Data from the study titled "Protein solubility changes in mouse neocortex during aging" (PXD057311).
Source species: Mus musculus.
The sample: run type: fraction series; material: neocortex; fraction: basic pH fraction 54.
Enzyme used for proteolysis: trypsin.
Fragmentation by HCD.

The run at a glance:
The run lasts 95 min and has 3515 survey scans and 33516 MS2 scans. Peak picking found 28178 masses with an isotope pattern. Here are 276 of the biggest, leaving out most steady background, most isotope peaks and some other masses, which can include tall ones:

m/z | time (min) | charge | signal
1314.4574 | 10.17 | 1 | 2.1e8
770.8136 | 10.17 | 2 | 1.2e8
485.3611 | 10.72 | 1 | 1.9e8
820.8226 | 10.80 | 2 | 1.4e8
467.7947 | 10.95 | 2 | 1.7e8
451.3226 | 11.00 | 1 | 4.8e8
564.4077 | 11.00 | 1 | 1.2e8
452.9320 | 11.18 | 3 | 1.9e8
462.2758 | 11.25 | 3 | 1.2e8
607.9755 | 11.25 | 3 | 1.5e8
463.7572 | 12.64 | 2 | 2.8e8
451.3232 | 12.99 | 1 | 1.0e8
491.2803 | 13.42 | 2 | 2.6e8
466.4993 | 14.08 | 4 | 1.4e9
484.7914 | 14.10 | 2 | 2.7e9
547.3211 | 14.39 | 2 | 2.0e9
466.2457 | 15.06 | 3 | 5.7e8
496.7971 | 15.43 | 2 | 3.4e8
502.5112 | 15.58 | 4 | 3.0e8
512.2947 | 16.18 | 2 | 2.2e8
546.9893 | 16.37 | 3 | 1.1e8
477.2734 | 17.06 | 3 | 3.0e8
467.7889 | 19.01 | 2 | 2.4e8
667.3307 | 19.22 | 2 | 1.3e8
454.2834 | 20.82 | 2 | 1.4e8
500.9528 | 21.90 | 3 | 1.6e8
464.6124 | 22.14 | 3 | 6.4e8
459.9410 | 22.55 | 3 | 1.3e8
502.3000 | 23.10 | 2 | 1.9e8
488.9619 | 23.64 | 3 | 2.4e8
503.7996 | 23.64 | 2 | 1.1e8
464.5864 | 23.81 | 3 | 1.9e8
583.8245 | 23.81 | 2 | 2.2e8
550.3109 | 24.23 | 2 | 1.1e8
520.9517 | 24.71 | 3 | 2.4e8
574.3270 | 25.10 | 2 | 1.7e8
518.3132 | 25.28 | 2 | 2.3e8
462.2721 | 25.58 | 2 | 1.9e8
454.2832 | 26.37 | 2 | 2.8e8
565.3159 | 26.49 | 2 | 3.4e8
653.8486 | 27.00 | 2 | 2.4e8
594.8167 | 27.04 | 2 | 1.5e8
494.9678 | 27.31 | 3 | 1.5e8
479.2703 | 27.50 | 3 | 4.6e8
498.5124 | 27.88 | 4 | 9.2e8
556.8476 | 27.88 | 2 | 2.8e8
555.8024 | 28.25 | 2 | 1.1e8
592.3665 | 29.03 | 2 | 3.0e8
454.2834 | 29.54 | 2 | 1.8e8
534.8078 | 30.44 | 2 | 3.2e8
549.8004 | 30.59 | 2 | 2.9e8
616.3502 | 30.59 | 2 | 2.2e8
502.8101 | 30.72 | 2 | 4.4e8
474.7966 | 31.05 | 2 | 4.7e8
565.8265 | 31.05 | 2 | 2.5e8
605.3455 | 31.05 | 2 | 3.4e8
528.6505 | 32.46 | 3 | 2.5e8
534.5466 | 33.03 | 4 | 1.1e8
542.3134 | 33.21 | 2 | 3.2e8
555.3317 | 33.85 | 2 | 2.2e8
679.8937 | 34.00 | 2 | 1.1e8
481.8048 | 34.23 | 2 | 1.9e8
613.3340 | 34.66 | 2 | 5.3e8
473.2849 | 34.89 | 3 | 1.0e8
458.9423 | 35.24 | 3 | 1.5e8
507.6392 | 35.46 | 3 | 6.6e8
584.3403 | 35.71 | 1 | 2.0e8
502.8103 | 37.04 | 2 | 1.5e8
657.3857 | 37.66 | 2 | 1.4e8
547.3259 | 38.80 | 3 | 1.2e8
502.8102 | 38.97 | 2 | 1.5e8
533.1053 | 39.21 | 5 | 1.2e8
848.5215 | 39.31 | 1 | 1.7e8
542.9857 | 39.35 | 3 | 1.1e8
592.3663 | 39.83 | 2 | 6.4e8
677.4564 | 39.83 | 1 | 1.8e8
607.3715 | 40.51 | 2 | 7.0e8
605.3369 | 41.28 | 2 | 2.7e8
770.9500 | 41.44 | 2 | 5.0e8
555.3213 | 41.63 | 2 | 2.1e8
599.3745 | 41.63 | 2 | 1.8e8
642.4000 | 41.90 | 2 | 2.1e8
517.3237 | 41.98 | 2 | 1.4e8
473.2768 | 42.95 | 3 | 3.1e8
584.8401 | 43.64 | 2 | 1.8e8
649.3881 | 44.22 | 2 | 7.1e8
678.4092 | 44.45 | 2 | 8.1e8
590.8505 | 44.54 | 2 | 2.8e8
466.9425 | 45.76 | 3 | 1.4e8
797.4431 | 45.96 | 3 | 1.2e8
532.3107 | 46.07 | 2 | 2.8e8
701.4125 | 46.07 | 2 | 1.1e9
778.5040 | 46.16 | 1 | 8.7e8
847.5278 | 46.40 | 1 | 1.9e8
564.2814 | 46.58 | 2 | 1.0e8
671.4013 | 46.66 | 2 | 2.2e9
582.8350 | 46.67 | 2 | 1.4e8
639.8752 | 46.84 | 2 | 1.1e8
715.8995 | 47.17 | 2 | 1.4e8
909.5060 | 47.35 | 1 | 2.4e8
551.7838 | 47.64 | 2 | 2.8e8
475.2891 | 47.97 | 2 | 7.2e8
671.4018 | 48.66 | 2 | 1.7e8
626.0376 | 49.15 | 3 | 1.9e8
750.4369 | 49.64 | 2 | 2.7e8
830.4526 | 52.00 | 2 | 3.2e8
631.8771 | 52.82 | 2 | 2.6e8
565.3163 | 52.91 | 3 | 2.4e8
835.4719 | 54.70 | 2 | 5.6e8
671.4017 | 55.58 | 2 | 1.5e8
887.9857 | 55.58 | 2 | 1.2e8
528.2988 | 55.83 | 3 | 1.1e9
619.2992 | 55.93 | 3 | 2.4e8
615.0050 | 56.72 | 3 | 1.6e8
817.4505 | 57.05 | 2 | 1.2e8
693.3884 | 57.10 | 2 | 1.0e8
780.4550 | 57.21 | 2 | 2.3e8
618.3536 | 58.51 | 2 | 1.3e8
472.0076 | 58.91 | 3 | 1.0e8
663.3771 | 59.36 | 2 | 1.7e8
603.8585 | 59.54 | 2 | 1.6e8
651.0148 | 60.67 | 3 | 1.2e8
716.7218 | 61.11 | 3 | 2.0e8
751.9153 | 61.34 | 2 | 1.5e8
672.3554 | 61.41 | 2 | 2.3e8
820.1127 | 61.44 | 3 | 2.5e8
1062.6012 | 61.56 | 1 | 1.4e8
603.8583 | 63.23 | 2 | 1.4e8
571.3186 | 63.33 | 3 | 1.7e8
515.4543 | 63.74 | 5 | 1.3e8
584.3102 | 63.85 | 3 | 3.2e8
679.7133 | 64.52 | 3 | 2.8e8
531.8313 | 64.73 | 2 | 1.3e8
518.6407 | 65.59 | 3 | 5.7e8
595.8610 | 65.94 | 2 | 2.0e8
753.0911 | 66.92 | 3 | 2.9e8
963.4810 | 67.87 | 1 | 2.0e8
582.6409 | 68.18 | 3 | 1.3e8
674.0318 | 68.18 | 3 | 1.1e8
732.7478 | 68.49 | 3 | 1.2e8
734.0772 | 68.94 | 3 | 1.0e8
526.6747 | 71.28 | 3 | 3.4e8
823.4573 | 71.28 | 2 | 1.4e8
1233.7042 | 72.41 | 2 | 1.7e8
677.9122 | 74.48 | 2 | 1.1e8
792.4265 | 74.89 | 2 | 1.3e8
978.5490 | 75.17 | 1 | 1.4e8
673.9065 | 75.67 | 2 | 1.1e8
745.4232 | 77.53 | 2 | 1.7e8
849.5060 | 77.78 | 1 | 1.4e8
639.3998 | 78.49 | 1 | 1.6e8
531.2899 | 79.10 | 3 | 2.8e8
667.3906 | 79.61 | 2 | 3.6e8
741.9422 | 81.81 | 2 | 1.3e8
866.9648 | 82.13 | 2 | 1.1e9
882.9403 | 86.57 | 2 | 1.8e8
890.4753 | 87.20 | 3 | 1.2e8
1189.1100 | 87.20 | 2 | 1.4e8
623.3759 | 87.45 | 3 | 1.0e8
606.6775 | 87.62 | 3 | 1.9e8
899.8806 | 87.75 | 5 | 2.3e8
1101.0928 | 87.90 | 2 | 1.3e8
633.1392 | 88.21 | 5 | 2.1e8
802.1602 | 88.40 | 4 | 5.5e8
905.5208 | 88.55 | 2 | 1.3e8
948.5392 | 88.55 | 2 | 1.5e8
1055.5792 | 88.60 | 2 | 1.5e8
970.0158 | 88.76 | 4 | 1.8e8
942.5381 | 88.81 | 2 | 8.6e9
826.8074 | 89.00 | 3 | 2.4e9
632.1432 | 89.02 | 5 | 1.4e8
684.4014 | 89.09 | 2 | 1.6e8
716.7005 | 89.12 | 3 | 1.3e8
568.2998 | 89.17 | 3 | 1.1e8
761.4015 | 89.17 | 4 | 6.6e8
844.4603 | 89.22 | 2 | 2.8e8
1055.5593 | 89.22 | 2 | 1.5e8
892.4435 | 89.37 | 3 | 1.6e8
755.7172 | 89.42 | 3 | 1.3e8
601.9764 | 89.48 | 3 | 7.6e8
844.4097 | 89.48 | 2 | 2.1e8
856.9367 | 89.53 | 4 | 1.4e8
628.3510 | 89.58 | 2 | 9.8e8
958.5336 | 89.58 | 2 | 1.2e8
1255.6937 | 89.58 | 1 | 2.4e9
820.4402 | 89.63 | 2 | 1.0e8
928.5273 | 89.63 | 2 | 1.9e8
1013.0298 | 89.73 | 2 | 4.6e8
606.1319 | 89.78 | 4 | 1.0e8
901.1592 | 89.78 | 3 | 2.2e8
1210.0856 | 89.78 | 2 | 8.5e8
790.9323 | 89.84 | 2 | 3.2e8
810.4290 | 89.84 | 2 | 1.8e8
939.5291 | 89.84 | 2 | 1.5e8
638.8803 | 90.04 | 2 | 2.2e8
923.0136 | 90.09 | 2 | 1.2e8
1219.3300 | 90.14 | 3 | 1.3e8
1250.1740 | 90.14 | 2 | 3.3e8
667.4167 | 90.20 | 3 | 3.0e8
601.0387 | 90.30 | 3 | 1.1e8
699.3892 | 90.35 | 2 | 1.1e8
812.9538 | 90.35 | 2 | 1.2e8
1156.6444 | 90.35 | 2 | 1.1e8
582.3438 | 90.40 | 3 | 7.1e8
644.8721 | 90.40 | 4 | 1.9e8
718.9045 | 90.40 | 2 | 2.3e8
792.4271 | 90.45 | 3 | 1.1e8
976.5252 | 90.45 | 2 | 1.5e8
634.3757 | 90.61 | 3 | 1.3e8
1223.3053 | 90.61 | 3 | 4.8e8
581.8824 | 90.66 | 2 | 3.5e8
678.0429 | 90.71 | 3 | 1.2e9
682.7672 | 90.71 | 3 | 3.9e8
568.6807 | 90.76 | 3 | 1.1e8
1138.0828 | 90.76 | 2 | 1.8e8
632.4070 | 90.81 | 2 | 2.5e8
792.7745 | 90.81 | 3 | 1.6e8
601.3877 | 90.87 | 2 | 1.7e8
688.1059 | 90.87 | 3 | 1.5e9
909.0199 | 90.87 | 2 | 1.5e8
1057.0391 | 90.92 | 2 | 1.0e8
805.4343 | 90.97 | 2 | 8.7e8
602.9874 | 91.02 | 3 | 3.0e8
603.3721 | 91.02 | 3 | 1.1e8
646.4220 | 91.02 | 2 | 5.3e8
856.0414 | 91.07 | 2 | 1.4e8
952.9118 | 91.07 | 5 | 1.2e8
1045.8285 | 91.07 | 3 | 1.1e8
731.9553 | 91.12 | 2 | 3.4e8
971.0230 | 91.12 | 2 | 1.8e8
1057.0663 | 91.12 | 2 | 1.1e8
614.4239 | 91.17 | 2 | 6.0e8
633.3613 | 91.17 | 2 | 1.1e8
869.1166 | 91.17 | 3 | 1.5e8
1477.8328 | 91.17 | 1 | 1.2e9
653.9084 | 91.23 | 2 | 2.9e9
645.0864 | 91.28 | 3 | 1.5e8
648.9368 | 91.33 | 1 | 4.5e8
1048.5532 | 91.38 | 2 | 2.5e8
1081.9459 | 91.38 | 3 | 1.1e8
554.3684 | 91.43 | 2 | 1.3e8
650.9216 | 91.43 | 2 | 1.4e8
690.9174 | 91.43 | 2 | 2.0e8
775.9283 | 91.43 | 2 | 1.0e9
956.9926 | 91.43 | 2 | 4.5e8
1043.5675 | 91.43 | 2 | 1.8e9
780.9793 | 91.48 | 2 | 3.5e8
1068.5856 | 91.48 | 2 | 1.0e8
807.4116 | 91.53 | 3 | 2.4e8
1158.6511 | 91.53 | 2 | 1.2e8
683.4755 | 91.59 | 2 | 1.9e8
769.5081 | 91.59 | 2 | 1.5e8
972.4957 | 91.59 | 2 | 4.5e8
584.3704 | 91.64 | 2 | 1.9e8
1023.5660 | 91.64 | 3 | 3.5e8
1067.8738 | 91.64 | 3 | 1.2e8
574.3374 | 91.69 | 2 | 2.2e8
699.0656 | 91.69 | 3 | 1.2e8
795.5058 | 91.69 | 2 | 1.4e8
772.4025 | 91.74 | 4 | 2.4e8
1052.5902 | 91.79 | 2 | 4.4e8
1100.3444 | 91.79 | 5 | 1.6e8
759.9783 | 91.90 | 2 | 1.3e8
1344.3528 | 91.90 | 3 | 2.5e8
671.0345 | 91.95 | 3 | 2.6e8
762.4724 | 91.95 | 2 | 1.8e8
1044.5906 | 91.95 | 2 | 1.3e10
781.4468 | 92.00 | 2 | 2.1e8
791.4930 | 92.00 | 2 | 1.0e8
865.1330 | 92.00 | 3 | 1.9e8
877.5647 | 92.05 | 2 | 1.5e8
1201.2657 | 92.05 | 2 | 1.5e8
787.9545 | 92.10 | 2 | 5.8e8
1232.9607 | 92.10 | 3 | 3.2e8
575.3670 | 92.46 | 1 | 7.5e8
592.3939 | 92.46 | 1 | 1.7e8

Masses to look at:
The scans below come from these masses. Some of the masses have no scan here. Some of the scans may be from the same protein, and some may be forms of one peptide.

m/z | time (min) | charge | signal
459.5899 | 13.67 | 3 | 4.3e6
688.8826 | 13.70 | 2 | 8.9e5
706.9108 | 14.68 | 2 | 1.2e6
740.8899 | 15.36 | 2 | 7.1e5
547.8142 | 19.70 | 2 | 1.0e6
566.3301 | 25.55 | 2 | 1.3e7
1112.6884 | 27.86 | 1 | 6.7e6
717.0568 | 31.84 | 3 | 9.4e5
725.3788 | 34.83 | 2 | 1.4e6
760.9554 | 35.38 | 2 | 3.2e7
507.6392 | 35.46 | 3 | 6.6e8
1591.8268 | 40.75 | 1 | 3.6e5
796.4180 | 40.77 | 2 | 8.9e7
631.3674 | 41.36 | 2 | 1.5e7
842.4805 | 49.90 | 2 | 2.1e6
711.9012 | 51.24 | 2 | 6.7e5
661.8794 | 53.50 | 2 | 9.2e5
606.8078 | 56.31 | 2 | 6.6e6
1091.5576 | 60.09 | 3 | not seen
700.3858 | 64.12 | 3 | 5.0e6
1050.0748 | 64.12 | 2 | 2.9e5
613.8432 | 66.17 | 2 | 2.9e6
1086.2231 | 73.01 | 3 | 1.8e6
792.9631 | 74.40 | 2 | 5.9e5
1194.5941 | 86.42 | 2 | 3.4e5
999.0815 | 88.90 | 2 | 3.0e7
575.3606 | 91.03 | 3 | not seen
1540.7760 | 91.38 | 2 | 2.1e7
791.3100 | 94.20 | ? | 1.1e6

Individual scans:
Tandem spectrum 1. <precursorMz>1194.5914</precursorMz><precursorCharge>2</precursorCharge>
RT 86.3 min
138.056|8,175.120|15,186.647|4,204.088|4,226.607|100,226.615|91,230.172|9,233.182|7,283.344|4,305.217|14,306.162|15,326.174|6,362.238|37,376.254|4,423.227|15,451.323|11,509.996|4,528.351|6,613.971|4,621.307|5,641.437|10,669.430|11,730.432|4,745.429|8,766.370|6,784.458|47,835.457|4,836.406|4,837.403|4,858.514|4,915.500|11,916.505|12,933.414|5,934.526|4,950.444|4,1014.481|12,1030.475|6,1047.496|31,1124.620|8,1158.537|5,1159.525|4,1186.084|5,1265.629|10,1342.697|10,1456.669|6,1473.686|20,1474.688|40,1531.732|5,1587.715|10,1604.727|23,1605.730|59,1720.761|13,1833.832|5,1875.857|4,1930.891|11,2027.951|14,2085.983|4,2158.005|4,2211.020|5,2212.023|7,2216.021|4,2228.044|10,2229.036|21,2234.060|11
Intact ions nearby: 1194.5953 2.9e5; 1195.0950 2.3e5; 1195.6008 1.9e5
Annotation:
mz,ion
175.120,y1 +R
306.162,y2 +M
621.307,y5 +SVE
836.406,y7 +SQ
950.444,y8 +N
1047.496,y9 +P
1473.686,y13
1604.727,y14 +M
362.238,b1 +[+304.2071]-G
669.430,b4 +PPI
784.458,b5 +D
915.500,b6 +M
933.414,y8-NH3
1030.475,y9-NH3
1158.537,y10-NH3
1456.669,y13-NH3
1587.715,y14-NH3
528.351,a3
641.437,a4
1186.084,p-NH3^2
326.174,internal PID
423.227,internal PPID
305.217,intact tag
837.403,y7 13C
916.505,b6 13C
Possible identities: {"[+304.2071]-GPPIDMPNSQPNSQSVEMR": "99%"}

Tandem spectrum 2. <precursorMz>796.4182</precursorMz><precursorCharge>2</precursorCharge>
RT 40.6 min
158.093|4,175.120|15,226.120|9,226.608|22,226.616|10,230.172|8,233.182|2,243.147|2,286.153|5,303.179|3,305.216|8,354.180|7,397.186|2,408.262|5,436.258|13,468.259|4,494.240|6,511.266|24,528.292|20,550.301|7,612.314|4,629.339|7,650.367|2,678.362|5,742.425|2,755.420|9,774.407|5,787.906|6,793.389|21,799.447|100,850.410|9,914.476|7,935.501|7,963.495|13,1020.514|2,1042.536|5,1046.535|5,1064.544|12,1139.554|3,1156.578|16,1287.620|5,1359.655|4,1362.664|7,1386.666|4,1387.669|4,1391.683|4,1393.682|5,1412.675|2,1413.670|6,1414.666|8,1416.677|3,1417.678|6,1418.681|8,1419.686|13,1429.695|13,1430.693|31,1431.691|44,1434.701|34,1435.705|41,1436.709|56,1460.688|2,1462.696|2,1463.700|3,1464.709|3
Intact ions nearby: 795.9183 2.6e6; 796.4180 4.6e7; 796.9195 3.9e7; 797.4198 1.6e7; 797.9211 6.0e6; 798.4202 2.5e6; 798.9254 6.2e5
Annotation:
mz,ion
175.120,y1 +R
303.179,y2 +Q
528.292,y4 +PQ
629.339,y5 +T
742.425,y6 +L
799.447,y7 +G
914.476,y8 +D
1042.536,y9 +Q
1156.578,y10 +N
436.258,b1 +[+304.2071]-M
550.301,b2 +N
678.362,b3 +Q
793.389,b4 +D
850.410,b5 +G
963.495,b6 +L
1064.544,b7 +T
158.093,y1-NH3
286.153,y2-NH3
511.266,y4-NH3
612.314,y5-NH3
1139.554,y10-NH3
1046.535,b7-H2O
408.262,a1
650.367,a3
935.501,a6
787.906,p-NH3^2
226.120,internal PQ
354.180,internal PQQ
305.216,intact tag
Possible identities: {"[+304.2071]-MNQDGLTPQQR": "99%"}

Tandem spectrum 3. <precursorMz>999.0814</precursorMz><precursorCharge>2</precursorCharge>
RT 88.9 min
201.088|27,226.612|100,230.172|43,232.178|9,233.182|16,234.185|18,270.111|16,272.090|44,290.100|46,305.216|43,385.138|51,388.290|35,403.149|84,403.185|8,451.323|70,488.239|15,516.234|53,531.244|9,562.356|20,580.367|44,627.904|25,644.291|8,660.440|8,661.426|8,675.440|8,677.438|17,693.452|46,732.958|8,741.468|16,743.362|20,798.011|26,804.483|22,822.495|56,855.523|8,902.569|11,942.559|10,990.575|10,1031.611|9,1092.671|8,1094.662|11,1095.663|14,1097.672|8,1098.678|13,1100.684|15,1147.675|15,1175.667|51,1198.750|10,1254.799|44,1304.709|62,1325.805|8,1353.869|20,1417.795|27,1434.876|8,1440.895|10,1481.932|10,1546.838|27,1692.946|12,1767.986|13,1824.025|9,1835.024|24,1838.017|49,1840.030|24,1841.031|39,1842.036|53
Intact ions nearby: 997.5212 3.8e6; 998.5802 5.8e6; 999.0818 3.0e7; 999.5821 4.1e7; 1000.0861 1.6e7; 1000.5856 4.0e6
Annotation:
mz,ion
451.323,y1 +K[+304.2071]
580.367,y2 +E
693.452,y3 +L
822.495,y4 +E
1254.799,y5 +K[+304.2071]
1353.869,y6 +V
677.438,y6^2
1481.932,y7 +Q
741.468,y7^2
798.011,y8^2 +I
855.523,y9^2 +D
942.559,y11^2 +SS
201.088,b2 +[+42.0106]-AS
403.149,b4 +SD
516.234,b5 +I
644.291,b6 +Q
743.362,b7 +V
1175.667,b8 +K[+304.2071]
1304.709,b9 +E
1417.795,b10 +L
1546.838,b11 +E
562.356,y2-H2O
675.440,y3-H2O
804.483,y4-H2O
732.958,y7-NH3^2
270.111,b3-H2O
385.138,b4-H2O
488.239,a5
1147.675,a8
990.575,p-NH3^2
272.090,internal SSD-H2O
290.100,internal SSD
403.185,internal SSDI
660.440,internal QVK[+304.2071]
661.426,internal VK[+304.2071]E
305.216,intact tag
Possible identities: {"[+42.0106]-ASSDIQVK[+304.2071]ELEK[+304.2071]": "99%"}

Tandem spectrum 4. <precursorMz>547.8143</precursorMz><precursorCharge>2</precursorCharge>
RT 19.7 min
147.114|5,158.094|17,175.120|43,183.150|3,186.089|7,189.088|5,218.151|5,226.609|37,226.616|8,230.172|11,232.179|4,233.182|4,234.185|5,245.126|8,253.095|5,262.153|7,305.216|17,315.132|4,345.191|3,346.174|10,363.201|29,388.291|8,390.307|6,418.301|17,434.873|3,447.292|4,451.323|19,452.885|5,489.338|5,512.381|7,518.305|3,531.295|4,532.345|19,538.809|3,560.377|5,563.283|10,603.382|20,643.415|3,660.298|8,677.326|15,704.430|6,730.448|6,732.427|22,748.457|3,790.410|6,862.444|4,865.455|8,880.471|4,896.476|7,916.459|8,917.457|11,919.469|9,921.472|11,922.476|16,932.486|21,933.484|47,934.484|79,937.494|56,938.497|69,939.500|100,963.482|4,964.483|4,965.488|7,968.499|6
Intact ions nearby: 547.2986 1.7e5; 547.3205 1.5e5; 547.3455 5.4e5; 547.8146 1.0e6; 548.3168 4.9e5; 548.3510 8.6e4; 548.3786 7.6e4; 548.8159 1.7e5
Annotation:
mz,ion
175.120,y1 +R
262.153,y2 +S
363.201,y3 +T
563.283,y5 +AE
677.326,y6 +N
418.301,b1 +[+304.2071]-L
532.345,b2 +N
603.382,b3 +A
732.427,b4 +E
158.094,y1-NH3
245.126,y2-NH3
345.191,y3-H2O
346.174,y3-NH3
660.298,y6-NH3
390.307,a1
704.430,a4
538.809,p-H2O^2
315.132,internal NAE
305.216,intact tag
Possible identities: {"[+304.2071]-LNAETSR": "99%"}

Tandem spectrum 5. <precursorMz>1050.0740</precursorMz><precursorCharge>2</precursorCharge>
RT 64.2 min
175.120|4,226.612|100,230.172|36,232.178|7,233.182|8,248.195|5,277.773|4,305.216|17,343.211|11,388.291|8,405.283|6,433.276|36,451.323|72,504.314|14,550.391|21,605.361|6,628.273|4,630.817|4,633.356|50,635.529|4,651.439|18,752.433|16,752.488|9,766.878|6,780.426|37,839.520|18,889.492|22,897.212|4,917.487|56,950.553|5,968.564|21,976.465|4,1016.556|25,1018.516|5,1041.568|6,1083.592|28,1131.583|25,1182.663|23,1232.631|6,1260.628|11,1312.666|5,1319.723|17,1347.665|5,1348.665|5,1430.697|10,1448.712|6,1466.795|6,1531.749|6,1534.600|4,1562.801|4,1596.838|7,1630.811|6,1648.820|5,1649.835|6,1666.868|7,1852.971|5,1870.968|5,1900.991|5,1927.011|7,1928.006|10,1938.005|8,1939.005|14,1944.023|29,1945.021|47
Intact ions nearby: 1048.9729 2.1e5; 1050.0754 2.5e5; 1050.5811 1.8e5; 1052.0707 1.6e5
Annotation:
mz,ion
451.323,y1 +K[+304.2071]
550.391,y2 +V
651.439,y3 +T
752.488,y4 +T
839.520,y5 +S
968.564,y6 +E
1083.592,y7 +D
1182.663,y8 +V
1319.723,y9 +H
1466.795,y10 +F
1666.868,y12 +AE
433.276,b1 +[+304.2071]-Q
504.314,b2 +A
633.356,b3 +E
780.426,b4 +F
917.487,b5 +H
1016.556,b6 +V
1131.583,b7 +D
1260.628,b8 +E
630.817,b8^2
1347.665,b9 +S
1448.712,b10 +T
1648.820,b12 +TV
950.553,y6-H2O
1649.835,y12-NH3
1430.697,b10-H2O
1531.749,b11-H2O
1630.811,b12-H2O
405.283,a1
605.361,a3
752.433,a4
889.492,a5
1232.631,a8
1041.568,p-NH3^2
305.216,intact tag
1348.665,b9 13C
Possible identities: {"[+304.2071]-QAEFHVDESTTVK[+304.2071]": "99%"}

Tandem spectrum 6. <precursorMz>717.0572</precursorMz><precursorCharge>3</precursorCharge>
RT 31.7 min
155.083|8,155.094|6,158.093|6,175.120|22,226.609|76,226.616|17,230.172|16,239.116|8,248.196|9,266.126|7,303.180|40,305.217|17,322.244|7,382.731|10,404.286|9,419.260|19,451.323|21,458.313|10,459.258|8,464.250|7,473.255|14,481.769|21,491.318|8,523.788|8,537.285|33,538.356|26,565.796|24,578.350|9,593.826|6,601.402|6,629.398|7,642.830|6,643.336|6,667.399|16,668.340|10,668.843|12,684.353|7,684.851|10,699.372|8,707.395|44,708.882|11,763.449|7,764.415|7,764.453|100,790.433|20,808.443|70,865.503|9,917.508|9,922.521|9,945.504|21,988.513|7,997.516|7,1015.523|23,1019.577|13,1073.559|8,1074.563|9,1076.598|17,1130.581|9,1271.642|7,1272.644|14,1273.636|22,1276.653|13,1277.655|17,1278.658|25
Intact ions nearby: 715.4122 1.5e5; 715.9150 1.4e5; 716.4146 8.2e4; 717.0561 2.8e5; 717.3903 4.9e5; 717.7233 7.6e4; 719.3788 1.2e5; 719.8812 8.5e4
Annotation:
mz,ion
451.323,y1 +K[+304.2071]
538.356,y2 +S
667.399,y3 +E
764.453,y4 +P
382.731,y4^2
865.503,y5 +T
922.521,y6 +G
1019.577,y7 +P
1076.598,y8 +G
404.286,b1 +[+304.2071]-V
491.318,b2 +S
578.350,b3 +S
707.395,b4 +E
808.443,b5 +T
945.504,b6 +H
473.255,b6^2
1073.559,b7 +Q
537.285,b7^2
1130.581,b8 +G
565.796,b8^2
642.830,b10^2 +PG
593.826,y9-H2O^2
790.433,b5-H2O
464.250,b6-H2O^2
684.353,b11-H2O^2
684.851,b11-NH3^2
917.508,a6
155.083,internal GP
239.116,internal TH
266.126,internal HQ
305.217,intact tag
643.336,b10^2 13C
1074.563,b7 13C
Possible identities: {"[+304.2071]-VSSETHQGPGTPESK[+304.2071]": "99%"}

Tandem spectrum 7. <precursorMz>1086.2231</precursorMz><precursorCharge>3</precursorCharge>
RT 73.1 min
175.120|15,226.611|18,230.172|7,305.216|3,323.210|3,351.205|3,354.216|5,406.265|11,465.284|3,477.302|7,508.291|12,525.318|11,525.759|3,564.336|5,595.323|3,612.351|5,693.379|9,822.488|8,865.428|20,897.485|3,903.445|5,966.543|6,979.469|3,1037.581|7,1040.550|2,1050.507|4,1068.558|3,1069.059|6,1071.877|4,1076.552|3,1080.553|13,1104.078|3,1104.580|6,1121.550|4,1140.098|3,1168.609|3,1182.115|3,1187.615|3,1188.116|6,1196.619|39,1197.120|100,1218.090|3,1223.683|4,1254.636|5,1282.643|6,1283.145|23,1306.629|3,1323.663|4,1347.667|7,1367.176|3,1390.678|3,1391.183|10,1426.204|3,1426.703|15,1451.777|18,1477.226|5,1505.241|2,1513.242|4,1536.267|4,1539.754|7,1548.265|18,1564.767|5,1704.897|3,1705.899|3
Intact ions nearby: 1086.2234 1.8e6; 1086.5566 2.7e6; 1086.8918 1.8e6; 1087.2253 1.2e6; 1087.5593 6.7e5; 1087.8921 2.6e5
Annotation:
mz,ion
175.120,y1 +R
525.318,y5
612.351,y6 +S
822.488,y8 +PL
966.543,y10 +GS
1037.581,y11 +A
1223.683,y13 +SV
1451.777,y15 +PM
1068.558,y24^2
1104.078,y25^2 +A
1196.619,y28^2 +GGA
1282.643,y30^2 +GD
1390.678,y32^2 +SE
1426.204,y33^2 +A
406.265,b1 +[+304.2071]-T
477.302,b2 +A
564.336,b3 +S
693.379,b4 +E
865.428,b6 +GD
979.469,b8 +GG
1050.507,b9 +A
1121.550,b10 +A
1306.629,b13 +GGA
903.445,b19^2
1218.090,b26^2
354.216,y3-NH3
508.291,y5-NH3
595.323,y6-NH3
1704.897,y18-NH3
1187.615,y28-H2O^2
1188.116,y28-NH3^2
1080.553,p-NH3^3
351.205,internal PGPV
305.216,intact tag
1069.059,y24^2 13C
1104.580,y25^2 13C
1197.120,y28^2 13C
1705.899,y18-NH3 13C
Possible identities: {"[+304.2071]-TASEGDGGAAGGAGTAGGRPMSVAGSPLSPGPVR": "99%"}

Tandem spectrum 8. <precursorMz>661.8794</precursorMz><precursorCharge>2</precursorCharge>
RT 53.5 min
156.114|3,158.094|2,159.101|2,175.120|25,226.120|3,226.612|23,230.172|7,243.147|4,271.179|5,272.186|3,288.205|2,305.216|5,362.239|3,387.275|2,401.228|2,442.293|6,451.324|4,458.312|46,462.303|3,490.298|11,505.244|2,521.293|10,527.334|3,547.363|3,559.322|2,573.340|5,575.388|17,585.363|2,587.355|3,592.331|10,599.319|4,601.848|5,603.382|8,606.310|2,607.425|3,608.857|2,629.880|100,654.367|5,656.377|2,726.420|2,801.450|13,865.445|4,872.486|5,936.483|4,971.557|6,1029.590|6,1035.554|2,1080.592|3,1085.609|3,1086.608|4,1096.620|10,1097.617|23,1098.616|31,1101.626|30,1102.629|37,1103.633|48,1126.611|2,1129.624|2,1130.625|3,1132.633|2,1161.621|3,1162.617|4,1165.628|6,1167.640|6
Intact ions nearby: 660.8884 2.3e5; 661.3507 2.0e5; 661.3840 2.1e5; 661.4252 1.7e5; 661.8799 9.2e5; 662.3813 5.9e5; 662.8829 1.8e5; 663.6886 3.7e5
Annotation:
mz,ion
175.120,y1 +R
288.205,y2 +I
387.275,y3 +V
458.312,y4 +A
573.340,y5 +D
362.239,b1 +[+304.2071]-G
490.298,b2 +Q
603.382,b3 +I
865.445,b5 +M[+15.9949]D
936.483,b6 +A
1035.554,b7 +V
158.094,y1-NH3
271.179,y2-NH3
656.377,y6-CH4SO
801.450,b5-CH4SO
872.486,b6-CH4SO
971.557,b7-CH4SO
1130.625,b8-H2O
462.303,a2
575.388,a3
629.880,p-CH4SO^2
305.216,intact tag
Possible identities: {"[+304.2071]-GQIM[+15.9949]DAVIR": "99%"}

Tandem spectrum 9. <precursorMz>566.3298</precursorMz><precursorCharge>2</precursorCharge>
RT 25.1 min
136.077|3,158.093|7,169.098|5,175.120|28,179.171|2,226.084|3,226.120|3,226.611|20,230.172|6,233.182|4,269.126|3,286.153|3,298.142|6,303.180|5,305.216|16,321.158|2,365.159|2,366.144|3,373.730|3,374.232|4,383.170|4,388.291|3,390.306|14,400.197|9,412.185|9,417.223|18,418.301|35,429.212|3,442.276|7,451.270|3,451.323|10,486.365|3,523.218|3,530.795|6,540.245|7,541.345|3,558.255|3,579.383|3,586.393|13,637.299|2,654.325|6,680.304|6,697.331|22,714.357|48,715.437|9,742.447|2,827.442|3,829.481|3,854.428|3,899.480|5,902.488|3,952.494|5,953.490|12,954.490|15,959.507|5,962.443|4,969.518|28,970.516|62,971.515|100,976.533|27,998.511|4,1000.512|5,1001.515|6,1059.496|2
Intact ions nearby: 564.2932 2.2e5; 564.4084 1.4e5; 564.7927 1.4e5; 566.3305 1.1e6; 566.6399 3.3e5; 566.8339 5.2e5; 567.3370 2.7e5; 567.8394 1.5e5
Annotation:
mz,ion
175.120,y1 +R
303.180,y2 +Q
417.223,y3 +N
714.357,y6 +PAE
418.301,b1 +[+304.2071]-L
586.393,b3 +PA
715.437,b4 +E
829.481,b5 +N
158.093,y1-NH3
286.153,y2-NH3
400.197,y3-NH3
697.331,y6-NH3
390.306,a1
298.142,internal PAE
412.185,internal PAEN
540.245,internal PAENQ
305.216,intact tag
Possible identities: {"[+304.2071]-LPAENQR": "99%"}

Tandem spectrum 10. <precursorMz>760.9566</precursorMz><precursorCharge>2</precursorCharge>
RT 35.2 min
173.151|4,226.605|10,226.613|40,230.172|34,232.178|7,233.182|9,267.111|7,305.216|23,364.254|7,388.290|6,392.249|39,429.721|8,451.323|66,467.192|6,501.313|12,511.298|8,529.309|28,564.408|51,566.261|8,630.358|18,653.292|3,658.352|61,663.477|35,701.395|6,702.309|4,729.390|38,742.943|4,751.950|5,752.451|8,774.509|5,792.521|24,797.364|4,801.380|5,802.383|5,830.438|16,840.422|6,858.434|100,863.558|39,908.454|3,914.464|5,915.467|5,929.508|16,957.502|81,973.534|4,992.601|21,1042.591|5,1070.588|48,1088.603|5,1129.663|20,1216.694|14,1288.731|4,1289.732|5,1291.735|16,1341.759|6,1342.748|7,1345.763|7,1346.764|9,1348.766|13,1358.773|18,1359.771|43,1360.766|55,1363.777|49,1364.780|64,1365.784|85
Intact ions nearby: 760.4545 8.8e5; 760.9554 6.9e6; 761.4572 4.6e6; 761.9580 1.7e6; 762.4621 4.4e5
Annotation:
mz,ion
451.323,y1 +K[+304.2071]
564.408,y2 +L
663.477,y3 +V
792.521,y4 +E
863.558,y5 +A
992.601,y6 +E
1129.663,y7 +H
392.249,b1 +[+304.2071]-S
529.309,b2 +H
658.352,b3 +E
729.390,b4 +A
858.434,b5 +E
429.721,b5^2
957.502,b6 +V
1070.588,b7 +L
774.509,y4-H2O
511.298,b2-H2O
840.422,b5-H2O
364.254,a1
501.313,a2
630.358,a3
701.395,a4
830.438,a5
929.508,a6
1042.591,a7
751.950,p-H2O^2
267.111,internal HE
467.192,internal HEAE
305.216,intact tag
752.451,p-H2O^2 13C
Possible identities: {"[+304.2071]-SHEAEVLK[+304.2071]": "99%"}

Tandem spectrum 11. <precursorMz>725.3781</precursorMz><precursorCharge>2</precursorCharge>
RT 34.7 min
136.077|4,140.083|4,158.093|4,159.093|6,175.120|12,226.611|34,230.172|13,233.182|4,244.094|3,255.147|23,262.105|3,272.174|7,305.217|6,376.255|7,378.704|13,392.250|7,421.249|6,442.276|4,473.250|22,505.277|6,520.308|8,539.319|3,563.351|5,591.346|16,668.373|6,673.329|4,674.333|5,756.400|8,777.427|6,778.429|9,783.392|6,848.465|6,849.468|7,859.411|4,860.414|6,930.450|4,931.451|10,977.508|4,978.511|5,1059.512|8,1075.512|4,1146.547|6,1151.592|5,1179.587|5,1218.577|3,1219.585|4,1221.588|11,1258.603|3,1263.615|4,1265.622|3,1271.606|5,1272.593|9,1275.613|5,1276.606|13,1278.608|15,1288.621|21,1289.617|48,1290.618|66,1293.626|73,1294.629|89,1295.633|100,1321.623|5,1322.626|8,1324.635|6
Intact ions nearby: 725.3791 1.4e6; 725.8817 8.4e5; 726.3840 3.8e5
Annotation:
mz,ion
175.120,y1 +R
272.174,y2 +P
473.250,y5 +GGS
673.329,y7 +AE
859.411,y8 +W
930.450,y9 +A
392.250,b1 +[+304.2071]-S
520.308,b2 +Q
591.346,b3 +A
777.427,b4 +W
848.465,b5 +A
977.508,b6 +E
158.093,y1-NH3
255.147,y2-NH3
1258.603,b10-NH3
563.351,a3
159.093,Imm-W
305.217,intact tag
Possible identities: {"[+304.2071]-SQAWAEGGSPR": "99%"}

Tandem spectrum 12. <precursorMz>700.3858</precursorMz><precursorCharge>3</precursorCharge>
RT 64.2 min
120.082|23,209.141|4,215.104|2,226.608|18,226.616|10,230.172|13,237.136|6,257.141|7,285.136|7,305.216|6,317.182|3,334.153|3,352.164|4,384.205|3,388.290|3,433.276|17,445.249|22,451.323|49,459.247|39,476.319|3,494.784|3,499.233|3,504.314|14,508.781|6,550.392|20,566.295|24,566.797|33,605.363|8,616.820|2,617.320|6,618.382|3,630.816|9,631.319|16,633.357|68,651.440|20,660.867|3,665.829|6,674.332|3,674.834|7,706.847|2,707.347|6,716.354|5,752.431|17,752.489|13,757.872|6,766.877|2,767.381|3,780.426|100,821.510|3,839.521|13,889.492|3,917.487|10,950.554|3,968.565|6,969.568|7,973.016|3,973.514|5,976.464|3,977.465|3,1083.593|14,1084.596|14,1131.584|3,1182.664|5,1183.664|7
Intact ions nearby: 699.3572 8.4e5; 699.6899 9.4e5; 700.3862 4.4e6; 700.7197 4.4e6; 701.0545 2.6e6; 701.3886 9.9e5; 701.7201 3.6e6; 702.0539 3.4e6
The same neutral mass as scan 5, in a different charge state and at about the same time. The peaks in common include scan 5's y1, y2, y3, y4, y5, y6, y7 and y8.
Annotation:
mz,ion
451.323,y1 +K[+304.2071]
550.392,y2 +V
651.440,y3 +T
752.489,y4 +T
839.521,y5 +S
968.565,y6 +E
1083.593,y7 +D
1182.664,y8 +V
433.276,b1 +[+304.2071]-Q
504.314,b2 +A
633.357,b3 +E
780.426,b4 +F
917.487,b5 +H
459.247,b5^2
508.781,b6^2 +V
1131.584,b7 +D
566.295,b7^2
630.816,b8^2 +E
674.332,b9^2 +S
821.510,y5-H2O
950.554,y6-H2O
476.319,a2
605.363,a3
752.431,a4
889.492,a5
209.141,internal HV-CO
215.104,internal VD
237.136,internal HV
257.141,internal FH-CO
285.136,internal FH
352.164,internal HVD
384.205,internal FHV
499.233,internal FHVD
120.082,Imm-F
305.216,intact tag
566.797,b7^2 13C
969.568,y6 13C
1084.596,y7 13C
1183.664,y8 13C
Possible identities: {"[+304.2071]-QAEFHVDESTTVK[+304.2071]": "99%"}

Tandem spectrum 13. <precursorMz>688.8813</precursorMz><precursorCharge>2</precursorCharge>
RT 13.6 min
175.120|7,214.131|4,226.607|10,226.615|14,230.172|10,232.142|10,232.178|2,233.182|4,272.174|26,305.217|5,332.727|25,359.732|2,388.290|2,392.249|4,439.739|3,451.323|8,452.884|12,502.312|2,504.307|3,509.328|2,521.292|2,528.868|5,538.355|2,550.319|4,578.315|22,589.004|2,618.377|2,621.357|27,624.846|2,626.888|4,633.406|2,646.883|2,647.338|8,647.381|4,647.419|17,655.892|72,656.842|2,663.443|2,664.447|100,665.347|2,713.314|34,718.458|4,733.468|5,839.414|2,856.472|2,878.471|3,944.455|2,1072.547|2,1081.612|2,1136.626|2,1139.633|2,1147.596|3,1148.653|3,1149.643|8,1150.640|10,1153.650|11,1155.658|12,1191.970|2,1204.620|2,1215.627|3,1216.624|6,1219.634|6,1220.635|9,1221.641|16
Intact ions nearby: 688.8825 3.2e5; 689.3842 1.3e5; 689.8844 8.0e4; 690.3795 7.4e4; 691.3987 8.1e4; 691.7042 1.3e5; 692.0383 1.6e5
Annotation:
mz,ion
451.323,y1 +K[+304.2071]
538.355,y2 +S
856.472,y6
392.249,b1 +[+304.2071]-S
521.292,b2 +E
578.315,b3 +G
665.347,b4 +S
839.414,b6 +SS
647.338,b4-H2O
550.319,a3
305.217,intact tag
Possible identities: {"[+304.2071]-SEGSSSSK[+304.2071]": "90%"}

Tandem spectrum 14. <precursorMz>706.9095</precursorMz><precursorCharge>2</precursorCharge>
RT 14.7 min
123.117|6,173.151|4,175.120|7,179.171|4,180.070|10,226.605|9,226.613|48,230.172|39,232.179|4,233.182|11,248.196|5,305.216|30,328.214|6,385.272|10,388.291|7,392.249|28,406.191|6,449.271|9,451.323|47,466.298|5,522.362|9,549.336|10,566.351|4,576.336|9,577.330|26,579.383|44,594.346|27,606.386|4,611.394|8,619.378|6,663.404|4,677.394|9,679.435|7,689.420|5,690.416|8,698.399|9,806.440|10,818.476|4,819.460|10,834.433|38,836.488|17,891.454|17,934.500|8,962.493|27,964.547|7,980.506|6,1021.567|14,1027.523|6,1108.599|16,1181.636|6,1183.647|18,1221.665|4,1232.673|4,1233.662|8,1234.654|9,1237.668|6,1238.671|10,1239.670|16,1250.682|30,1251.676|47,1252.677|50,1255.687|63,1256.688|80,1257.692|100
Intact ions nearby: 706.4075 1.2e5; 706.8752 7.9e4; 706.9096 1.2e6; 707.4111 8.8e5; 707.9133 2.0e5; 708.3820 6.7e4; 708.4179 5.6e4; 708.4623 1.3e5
Annotation:
mz,ion
451.323,y1 +K[+304.2071]
522.362,y2 +A
579.383,y3 +G
836.488,y5 +QE
964.547,y6 +Q
1021.567,y7 +G
392.249,b1 +[+304.2071]-S
449.271,b2 +G
577.330,b3 +Q
834.433,b5 +QE
891.454,b6 +G
962.493,b7 +A
690.416,y4-H2O
818.476,y5-H2O
819.460,y5-NH3
549.336,a3
806.440,a5
934.500,a7
698.399,p-NH3^2
305.216,intact tag
Possible identities: {"[+304.2071]-SGQQEGAK[+304.2071]": "99%"}

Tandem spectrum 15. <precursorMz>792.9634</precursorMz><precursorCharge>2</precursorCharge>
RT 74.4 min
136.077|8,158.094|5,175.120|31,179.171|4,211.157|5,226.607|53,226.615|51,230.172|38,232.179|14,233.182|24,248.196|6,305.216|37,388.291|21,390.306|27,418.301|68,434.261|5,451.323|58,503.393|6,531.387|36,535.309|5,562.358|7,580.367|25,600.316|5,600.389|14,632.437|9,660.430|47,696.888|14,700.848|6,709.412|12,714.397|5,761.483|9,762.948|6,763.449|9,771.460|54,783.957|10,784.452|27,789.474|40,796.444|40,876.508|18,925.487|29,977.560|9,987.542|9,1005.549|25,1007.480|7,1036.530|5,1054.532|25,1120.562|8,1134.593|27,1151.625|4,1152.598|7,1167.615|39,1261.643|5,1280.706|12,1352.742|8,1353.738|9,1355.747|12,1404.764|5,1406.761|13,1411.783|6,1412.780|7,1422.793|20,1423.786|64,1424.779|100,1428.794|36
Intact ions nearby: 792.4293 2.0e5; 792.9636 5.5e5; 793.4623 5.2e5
Annotation:
mz,ion
451.323,y1 +K[+304.2071]
580.367,y2 +E
709.412,y3 +E
796.444,y4 +S
925.487,y5 +E
1054.532,y6 +E
1167.615,y7 +L
418.301,b1 +[+304.2071]-L
531.387,b2 +L
660.430,b3 +E
789.474,b4 +E
876.508,b5 +S
1005.549,b6 +E
1134.593,b7 +E
562.358,y2-H2O
1036.530,y6-H2O
771.460,b4-H2O
987.542,b6-H2O
390.306,a1
503.393,a2
632.437,a3
761.483,a4
977.560,a6
783.957,p-H2O^2
784.452,p-NH3^2
305.216,intact tag
Possible identities: {"[+304.2071]-LLEESEEK[+304.2071]": "90%"}

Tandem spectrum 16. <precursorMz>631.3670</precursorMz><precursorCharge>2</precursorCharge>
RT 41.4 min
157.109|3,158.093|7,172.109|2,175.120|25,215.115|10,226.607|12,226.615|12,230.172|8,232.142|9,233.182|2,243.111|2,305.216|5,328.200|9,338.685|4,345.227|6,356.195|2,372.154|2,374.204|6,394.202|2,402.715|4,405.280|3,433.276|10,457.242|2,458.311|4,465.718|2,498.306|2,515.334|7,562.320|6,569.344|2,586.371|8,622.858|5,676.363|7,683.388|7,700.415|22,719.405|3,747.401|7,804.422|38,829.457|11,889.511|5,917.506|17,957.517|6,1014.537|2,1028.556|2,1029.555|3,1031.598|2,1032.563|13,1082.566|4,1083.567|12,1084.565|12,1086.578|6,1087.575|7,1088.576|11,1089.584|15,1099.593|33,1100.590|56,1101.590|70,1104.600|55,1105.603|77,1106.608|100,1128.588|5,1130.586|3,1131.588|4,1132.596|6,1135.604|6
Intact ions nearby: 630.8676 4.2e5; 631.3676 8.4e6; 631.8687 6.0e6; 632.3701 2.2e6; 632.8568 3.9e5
Annotation:
mz,ion
175.120,y1 +R
232.142,y2 +G
345.227,y3 +L
458.311,y4 +L
515.334,y5 +G
586.371,y6 +A
700.415,y7 +N
829.457,y8 +E
433.276,b1 +[+304.2071]-Q
562.320,b2 +E
676.363,b3 +N
747.401,b4 +A
804.422,b5 +G
917.506,b6 +L
157.109,y1-H2O
158.093,y1-NH3
215.115,y2-NH3
328.200,y3-NH3
498.306,y5-NH3
569.344,y6-NH3
683.388,y7-NH3
405.280,a1
719.405,a4
889.511,a6
622.858,p-NH3^2
243.111,internal NAG
356.195,internal NAGL
372.154,internal ENAG
305.216,intact tag
Possible identities: {"[+304.2071]-QENAGLLGR": "99%"}

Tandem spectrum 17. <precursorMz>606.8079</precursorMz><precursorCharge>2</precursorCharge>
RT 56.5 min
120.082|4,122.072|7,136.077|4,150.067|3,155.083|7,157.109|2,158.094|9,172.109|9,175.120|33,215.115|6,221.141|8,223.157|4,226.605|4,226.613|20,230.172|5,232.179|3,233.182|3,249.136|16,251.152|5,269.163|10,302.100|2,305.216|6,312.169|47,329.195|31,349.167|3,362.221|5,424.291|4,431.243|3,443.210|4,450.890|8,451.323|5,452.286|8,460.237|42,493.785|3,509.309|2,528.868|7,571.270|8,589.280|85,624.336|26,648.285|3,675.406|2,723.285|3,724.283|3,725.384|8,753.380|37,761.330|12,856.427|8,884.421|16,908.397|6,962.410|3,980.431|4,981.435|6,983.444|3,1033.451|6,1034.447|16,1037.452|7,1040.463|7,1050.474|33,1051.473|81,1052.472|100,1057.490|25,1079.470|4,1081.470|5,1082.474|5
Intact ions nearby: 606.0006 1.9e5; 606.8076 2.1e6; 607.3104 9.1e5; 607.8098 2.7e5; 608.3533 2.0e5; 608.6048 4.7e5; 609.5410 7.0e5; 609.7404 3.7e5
Annotation:
mz,ion
175.120,y1 +R
329.195,y3 +PG
460.237,y4 +M
589.280,y5 +E
761.330,y7 +GD
452.286,b1 +[+304.2071]-F
509.309,b2 +G
624.336,b3 +D
753.380,b4 +E
884.421,b5 +M
157.109,y1-H2O
158.094,y1-NH3
215.115,y2-NH3
312.169,y3-NH3
443.210,y4-NH3
571.270,y5-H2O
424.291,a1
725.384,a4
856.427,a5
155.083,internal PG
302.100,internal GDE
120.082,Imm-F
305.216,intact tag
Possible identities: {"[+304.2071]-FGDEMPGR": "99%"}

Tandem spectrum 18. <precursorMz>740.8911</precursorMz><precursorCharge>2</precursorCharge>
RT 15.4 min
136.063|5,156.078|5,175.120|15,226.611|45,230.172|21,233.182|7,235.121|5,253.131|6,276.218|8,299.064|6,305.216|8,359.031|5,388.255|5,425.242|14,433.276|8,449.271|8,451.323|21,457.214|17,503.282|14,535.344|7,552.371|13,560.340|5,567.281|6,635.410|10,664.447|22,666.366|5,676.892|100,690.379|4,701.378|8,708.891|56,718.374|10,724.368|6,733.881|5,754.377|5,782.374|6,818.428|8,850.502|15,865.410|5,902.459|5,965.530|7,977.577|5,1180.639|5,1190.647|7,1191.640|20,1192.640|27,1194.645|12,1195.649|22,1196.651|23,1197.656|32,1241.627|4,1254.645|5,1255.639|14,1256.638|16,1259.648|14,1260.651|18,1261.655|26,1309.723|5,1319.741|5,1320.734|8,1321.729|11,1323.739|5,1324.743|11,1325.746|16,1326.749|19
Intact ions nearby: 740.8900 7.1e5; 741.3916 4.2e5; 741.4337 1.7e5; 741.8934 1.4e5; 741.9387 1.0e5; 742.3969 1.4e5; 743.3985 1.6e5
Annotation:
mz,ion
451.323,y1 +K[+304.2071]
552.371,y2 +T
567.281,b2 +[+304.2071]-M[+15.9949]D
782.374,b4 +SQ
535.344,y2-NH3
503.282,b2-CH4SO
865.410,b5-CH4SO
754.377,a4
708.891,p-CH4SO^2
305.216,intact tag
Possible identities: {"[+304.2071]-M[+15.9949]DSQM[+15.9949]TK[+304.2071]": "90%"}

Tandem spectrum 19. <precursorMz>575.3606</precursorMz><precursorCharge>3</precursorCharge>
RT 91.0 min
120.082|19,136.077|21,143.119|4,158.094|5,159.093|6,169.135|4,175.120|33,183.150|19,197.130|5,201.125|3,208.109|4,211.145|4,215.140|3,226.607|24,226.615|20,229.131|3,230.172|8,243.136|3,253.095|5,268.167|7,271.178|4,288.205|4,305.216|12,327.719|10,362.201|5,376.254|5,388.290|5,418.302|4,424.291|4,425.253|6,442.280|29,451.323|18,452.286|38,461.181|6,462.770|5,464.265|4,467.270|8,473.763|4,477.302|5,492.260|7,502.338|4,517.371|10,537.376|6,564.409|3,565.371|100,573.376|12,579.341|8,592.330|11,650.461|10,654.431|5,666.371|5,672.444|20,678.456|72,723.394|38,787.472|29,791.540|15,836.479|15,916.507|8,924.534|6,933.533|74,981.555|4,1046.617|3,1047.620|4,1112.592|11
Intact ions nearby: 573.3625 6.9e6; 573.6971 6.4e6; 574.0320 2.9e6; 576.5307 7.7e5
Annotation:
mz,ion
175.120,y1 +R
442.280,y4 +PVA
579.341,y5 +H
666.371,y6 +S
723.394,y7 +G
362.201,y7^2
836.479,y8 +L
933.533,y9 +P
467.270,y9^2
1046.617,y10 +I
452.286,b1 +[+304.2071]-F
565.371,b2 +L
678.456,b3 +I
791.540,b4 +I
158.094,y1-NH3
229.131,y2-NH3
425.253,y4-NH3
916.507,y9-NH3
424.291,a1
537.376,a2
650.461,a3
169.135,internal PV-CO
183.150,internal IP-CO
197.130,internal PV
211.145,internal IP
268.167,internal PLG
492.260,internal PLGSH
120.082,Imm-F
305.216,intact tag
1047.620,y10 13C
Possible identities: {"[+304.2071]-FLIIPLGSHPVAR": "99%"}

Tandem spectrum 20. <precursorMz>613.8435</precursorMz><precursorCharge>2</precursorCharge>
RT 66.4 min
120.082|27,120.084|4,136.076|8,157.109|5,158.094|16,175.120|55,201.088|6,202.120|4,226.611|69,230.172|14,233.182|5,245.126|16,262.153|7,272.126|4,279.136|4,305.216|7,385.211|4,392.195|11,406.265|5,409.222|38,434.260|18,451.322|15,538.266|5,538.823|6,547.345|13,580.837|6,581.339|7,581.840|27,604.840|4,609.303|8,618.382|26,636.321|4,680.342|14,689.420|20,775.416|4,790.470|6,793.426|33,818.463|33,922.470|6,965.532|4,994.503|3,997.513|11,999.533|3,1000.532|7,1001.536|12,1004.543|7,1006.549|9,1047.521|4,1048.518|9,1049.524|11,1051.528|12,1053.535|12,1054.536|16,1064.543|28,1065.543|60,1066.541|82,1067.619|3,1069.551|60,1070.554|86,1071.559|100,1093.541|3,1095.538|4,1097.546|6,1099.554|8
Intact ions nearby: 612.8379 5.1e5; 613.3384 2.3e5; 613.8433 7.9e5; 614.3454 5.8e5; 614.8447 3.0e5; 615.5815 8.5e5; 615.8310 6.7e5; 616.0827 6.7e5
Annotation:
mz,ion
175.120,y1 +R
262.153,y2 +S
409.222,y3 +F
538.266,y4 +E
609.303,y5 +A
680.342,y6 +A
793.426,y7 +L
434.260,b1 +[+304.2071]-E
547.345,b2 +L
618.382,b3 +A
689.420,b4 +A
818.463,b5 +E
965.532,b6 +F
157.109,y1-H2O
158.094,y1-NH3
245.126,y2-NH3
392.195,y3-NH3
775.416,y7-H2O
406.265,a1
790.470,a5
604.840,p-H2O^2
272.126,internal AAE
385.211,internal LAAE
120.082,Imm-F
305.216,intact tag
Possible identities: {"[+304.2071]-ELAAEFSR": "99%"}

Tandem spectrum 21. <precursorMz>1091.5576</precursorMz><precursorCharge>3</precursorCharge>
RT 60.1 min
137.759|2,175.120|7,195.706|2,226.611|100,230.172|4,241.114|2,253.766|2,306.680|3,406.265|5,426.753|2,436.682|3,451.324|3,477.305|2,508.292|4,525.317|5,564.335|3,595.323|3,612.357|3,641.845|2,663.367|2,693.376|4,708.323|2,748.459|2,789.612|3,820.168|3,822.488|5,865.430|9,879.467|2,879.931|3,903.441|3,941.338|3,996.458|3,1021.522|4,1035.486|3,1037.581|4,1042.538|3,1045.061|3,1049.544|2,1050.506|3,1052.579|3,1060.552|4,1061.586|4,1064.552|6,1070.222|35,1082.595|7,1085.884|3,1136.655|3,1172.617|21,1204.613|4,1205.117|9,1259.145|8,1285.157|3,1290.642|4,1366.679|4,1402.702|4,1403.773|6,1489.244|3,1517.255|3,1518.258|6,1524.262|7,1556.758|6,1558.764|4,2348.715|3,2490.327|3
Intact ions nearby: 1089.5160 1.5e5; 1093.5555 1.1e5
Compared with scan 7, this peptide measures about 16.00 Da heavier. Shared peaks include that scan's b6, b9, b19^2, y1, y5, y6, y8 and y11. Moved by the same mass, divided by the ion's charge: scan 7's y28^2 to 1204.613, y30^2 to 1290.642.
Annotation:
mz,ion
175.120,y1 +R
525.317,y5
612.357,y6 +S
306.680,y6^2
822.488,y8 +PL
1037.581,y11 +AGS
1136.655,y12 +V
1204.613,y28^2
1290.642,y30^2 +GD
406.265,b1 +[+304.2071]-T
477.305,b2 +A
564.335,b3 +S
693.376,b4 +E
865.430,b6 +GD
1050.506,b9 +GGA
903.441,b19^2
508.292,y5-NH3
595.323,y6-NH3
1403.773,y15-CH4SO
1172.617,y28-CH4SO^2
1070.222,p-CH4SO^3
1085.884,p-NH3^3
1205.117,y28^2 13C
Possible identities: {"[+304.2071]-TASEGDGGAAGGAGTAGGRPM[+15.9949]SVAGSPLSPGPVR": "90%"}

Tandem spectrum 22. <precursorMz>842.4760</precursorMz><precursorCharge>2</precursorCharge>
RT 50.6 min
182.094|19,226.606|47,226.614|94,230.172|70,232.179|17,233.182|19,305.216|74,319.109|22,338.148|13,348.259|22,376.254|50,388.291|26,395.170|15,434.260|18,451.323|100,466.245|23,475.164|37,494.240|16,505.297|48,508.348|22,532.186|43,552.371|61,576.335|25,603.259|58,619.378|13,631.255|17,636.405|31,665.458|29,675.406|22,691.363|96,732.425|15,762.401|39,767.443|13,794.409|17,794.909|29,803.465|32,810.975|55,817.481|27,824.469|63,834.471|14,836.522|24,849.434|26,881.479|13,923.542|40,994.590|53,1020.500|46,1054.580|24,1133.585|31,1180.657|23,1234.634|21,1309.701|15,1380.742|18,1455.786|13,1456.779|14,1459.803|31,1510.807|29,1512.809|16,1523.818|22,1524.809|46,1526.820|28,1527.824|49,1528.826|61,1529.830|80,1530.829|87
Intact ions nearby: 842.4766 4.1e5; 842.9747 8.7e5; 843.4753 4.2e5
Annotation:
mz,ion
451.323,y1 +K[+304.2071]
508.348,y2 +G
881.479,y5 +PM[+15.9949]E
434.260,b1 +[+304.2071]-E
675.406,b3 +LQ
732.425,b4 +G
803.465,b5 +A
619.378,y3-H2O
817.481,y5-CH4SO
305.216,intact tag
Possible identities: {"[+304.2071]-ELQGAPM[+15.9949]EGK[+304.2071]": "90%"}
Probably mixed in: [+304.2071]-AEADASGNLTK[+304.2071]/2 at m/z 842.98, with b2 505.297, y2 552.371, b3 576.335, y3 665.458, b4 691.363, b5 762.401, y5 836.522, b6 849.434, y7 994.590, b8 1020.500, b9 1133.585, y9 1180.657, b10 1234.634, y10 1309.701

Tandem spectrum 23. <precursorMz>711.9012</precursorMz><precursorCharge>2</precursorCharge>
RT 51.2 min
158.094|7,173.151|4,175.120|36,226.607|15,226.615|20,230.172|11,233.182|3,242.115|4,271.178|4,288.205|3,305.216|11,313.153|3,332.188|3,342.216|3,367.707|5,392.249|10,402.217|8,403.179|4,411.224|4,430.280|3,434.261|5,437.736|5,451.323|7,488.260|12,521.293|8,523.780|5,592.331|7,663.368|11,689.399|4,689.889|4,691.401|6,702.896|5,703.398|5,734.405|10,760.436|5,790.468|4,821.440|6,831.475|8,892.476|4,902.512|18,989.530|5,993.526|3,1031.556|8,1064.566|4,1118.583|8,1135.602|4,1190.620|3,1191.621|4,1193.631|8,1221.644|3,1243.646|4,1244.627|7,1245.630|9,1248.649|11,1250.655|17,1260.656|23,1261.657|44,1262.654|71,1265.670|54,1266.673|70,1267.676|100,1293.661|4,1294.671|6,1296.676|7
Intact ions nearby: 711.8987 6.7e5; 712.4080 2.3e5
Annotation:
mz,ion
175.120,y1 +R
288.205,y2 +L
430.280,y4 +AA
689.399,y7 +SAT
760.436,y8 +A
831.475,y9 +A
902.512,y10 +A
1031.556,y11 +E
392.249,b1 +[+304.2071]-S
521.293,b2 +E
592.331,b3 +A
663.368,b4 +A
734.405,b5 +A
821.440,b6 +S
892.476,b7 +A
993.526,b8 +T
1064.566,b9 +A
1135.602,b10 +A
158.094,y1-NH3
271.178,y2-NH3
342.216,y3-NH3
702.896,p-H2O^2
305.216,intact tag
703.398,p-H2O^2 13C
Possible identities: {"[+304.2071]-SEAAASATAALR": "99%"}

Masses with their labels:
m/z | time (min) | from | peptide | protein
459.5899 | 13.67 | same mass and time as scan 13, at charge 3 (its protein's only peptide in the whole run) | [+304.2071]-SEGSSSSK[+304.2071] | Med1 (rests on one peptide)
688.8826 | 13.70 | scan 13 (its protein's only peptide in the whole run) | [+304.2071]-SEGSSSSK[+304.2071] | Med1 (rests on one peptide)
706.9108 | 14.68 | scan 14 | [+304.2071]-SGQQEGAK[+304.2071] | Aldh2
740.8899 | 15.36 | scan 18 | [+304.2071]-M[+15.9949]DSQM[+15.9949]TK[+304.2071] | Stx1b
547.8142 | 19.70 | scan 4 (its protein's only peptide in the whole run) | [+304.2071]-LNAETSR | Dzip3 (rests on one peptide)
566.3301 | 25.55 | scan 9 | [+304.2071]-LPAENQR | Cacna1a
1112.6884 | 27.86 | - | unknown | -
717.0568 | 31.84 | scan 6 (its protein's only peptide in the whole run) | [+304.2071]-VSSETHQGPGTPESK[+304.2071] | Numa1 (rests on one peptide)
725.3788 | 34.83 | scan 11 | [+304.2071]-SQAWAEGGSPR | Jmy
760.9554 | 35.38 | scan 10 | [+304.2071]-SHEAEVLK[+304.2071] | Stmn1
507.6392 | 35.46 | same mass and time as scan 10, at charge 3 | [+304.2071]-SHEAEVLK[+304.2071] | Stmn1
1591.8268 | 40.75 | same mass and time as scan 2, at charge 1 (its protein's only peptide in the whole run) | [+304.2071]-MNQDGLTPQQR | Hpcal4 (rests on one peptide)
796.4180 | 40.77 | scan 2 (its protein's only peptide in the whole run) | [+304.2071]-MNQDGLTPQQR | Hpcal4 (rests on one peptide)
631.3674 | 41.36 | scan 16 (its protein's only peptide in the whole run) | [+304.2071]-QENAGLLGR | Ccdc22 (rests on one peptide)
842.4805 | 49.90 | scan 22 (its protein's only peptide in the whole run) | [+304.2071]-ELQGAPM[+15.9949]EGK[+304.2071] | Pag1 (rests on one peptide)
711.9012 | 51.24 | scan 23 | [+304.2071]-SEAAASATAALR | Jmy
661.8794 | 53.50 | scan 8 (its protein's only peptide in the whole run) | [+304.2071]-GQIM[+15.9949]DAVIR | Comt (rests on one peptide)
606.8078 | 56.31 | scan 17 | [+304.2071]-FGDEMPGR | Cacna1a
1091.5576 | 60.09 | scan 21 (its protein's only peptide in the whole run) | [+304.2071]-TASEGDGGAAGGAGTAGGRPM[+15.9949]SVAGSPLSPGPVR | Irs2 (rests on one peptide)
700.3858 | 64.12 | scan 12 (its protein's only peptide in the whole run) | [+304.2071]-QAEFHVDESTTVK[+304.2071] | Serpina1e (rests on one peptide)
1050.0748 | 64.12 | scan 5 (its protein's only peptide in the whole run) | [+304.2071]-QAEFHVDESTTVK[+304.2071] | Serpina1e (rests on one peptide)
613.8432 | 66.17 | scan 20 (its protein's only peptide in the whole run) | [+304.2071]-ELAAEFSR | Erbb4 (rests on one peptide)
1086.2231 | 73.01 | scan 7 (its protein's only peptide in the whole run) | [+304.2071]-TASEGDGGAAGGAGTAGGRPMSVAGSPLSPGPVR | Irs2 (rests on one peptide)
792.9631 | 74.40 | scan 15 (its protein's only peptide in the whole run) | [+304.2071]-LLEESEEK[+304.2071] | Pigbos1 (rests on one peptide)
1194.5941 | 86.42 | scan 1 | [+304.2071]-GPPIDMPNSQPNSQSVEMR | Cacna1a
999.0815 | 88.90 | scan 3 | [+42.0106]-ASSDIQVK[+304.2071]ELEK[+304.2071] | Stmn1
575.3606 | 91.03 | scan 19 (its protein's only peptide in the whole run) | [+304.2071]-FLIIPLGSHPVAR | Pacs2 (rests on one peptide)
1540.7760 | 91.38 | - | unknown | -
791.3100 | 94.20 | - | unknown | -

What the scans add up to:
- Scans 1, 9 and 17: 3 peptides of Voltage-dependent P/Q-type calcium channel subunit alpha-1A (Cacna1a, P97445). These scans cover residues 4-11, 2002-2020 and 2048-2054 of its 2368 residues.
- Scans 3 and 10: 2 peptides of Stathmin (Stmn1, P54227). These scans cover residues 2-13 and 63-70 of its 149 residues.
- Scans 11 and 23: 2 peptides of Junction-mediating and -regulatory protein (Jmy, Q9QXM1). These scans cover residues 82-93 and 100-110 of its 983 residues.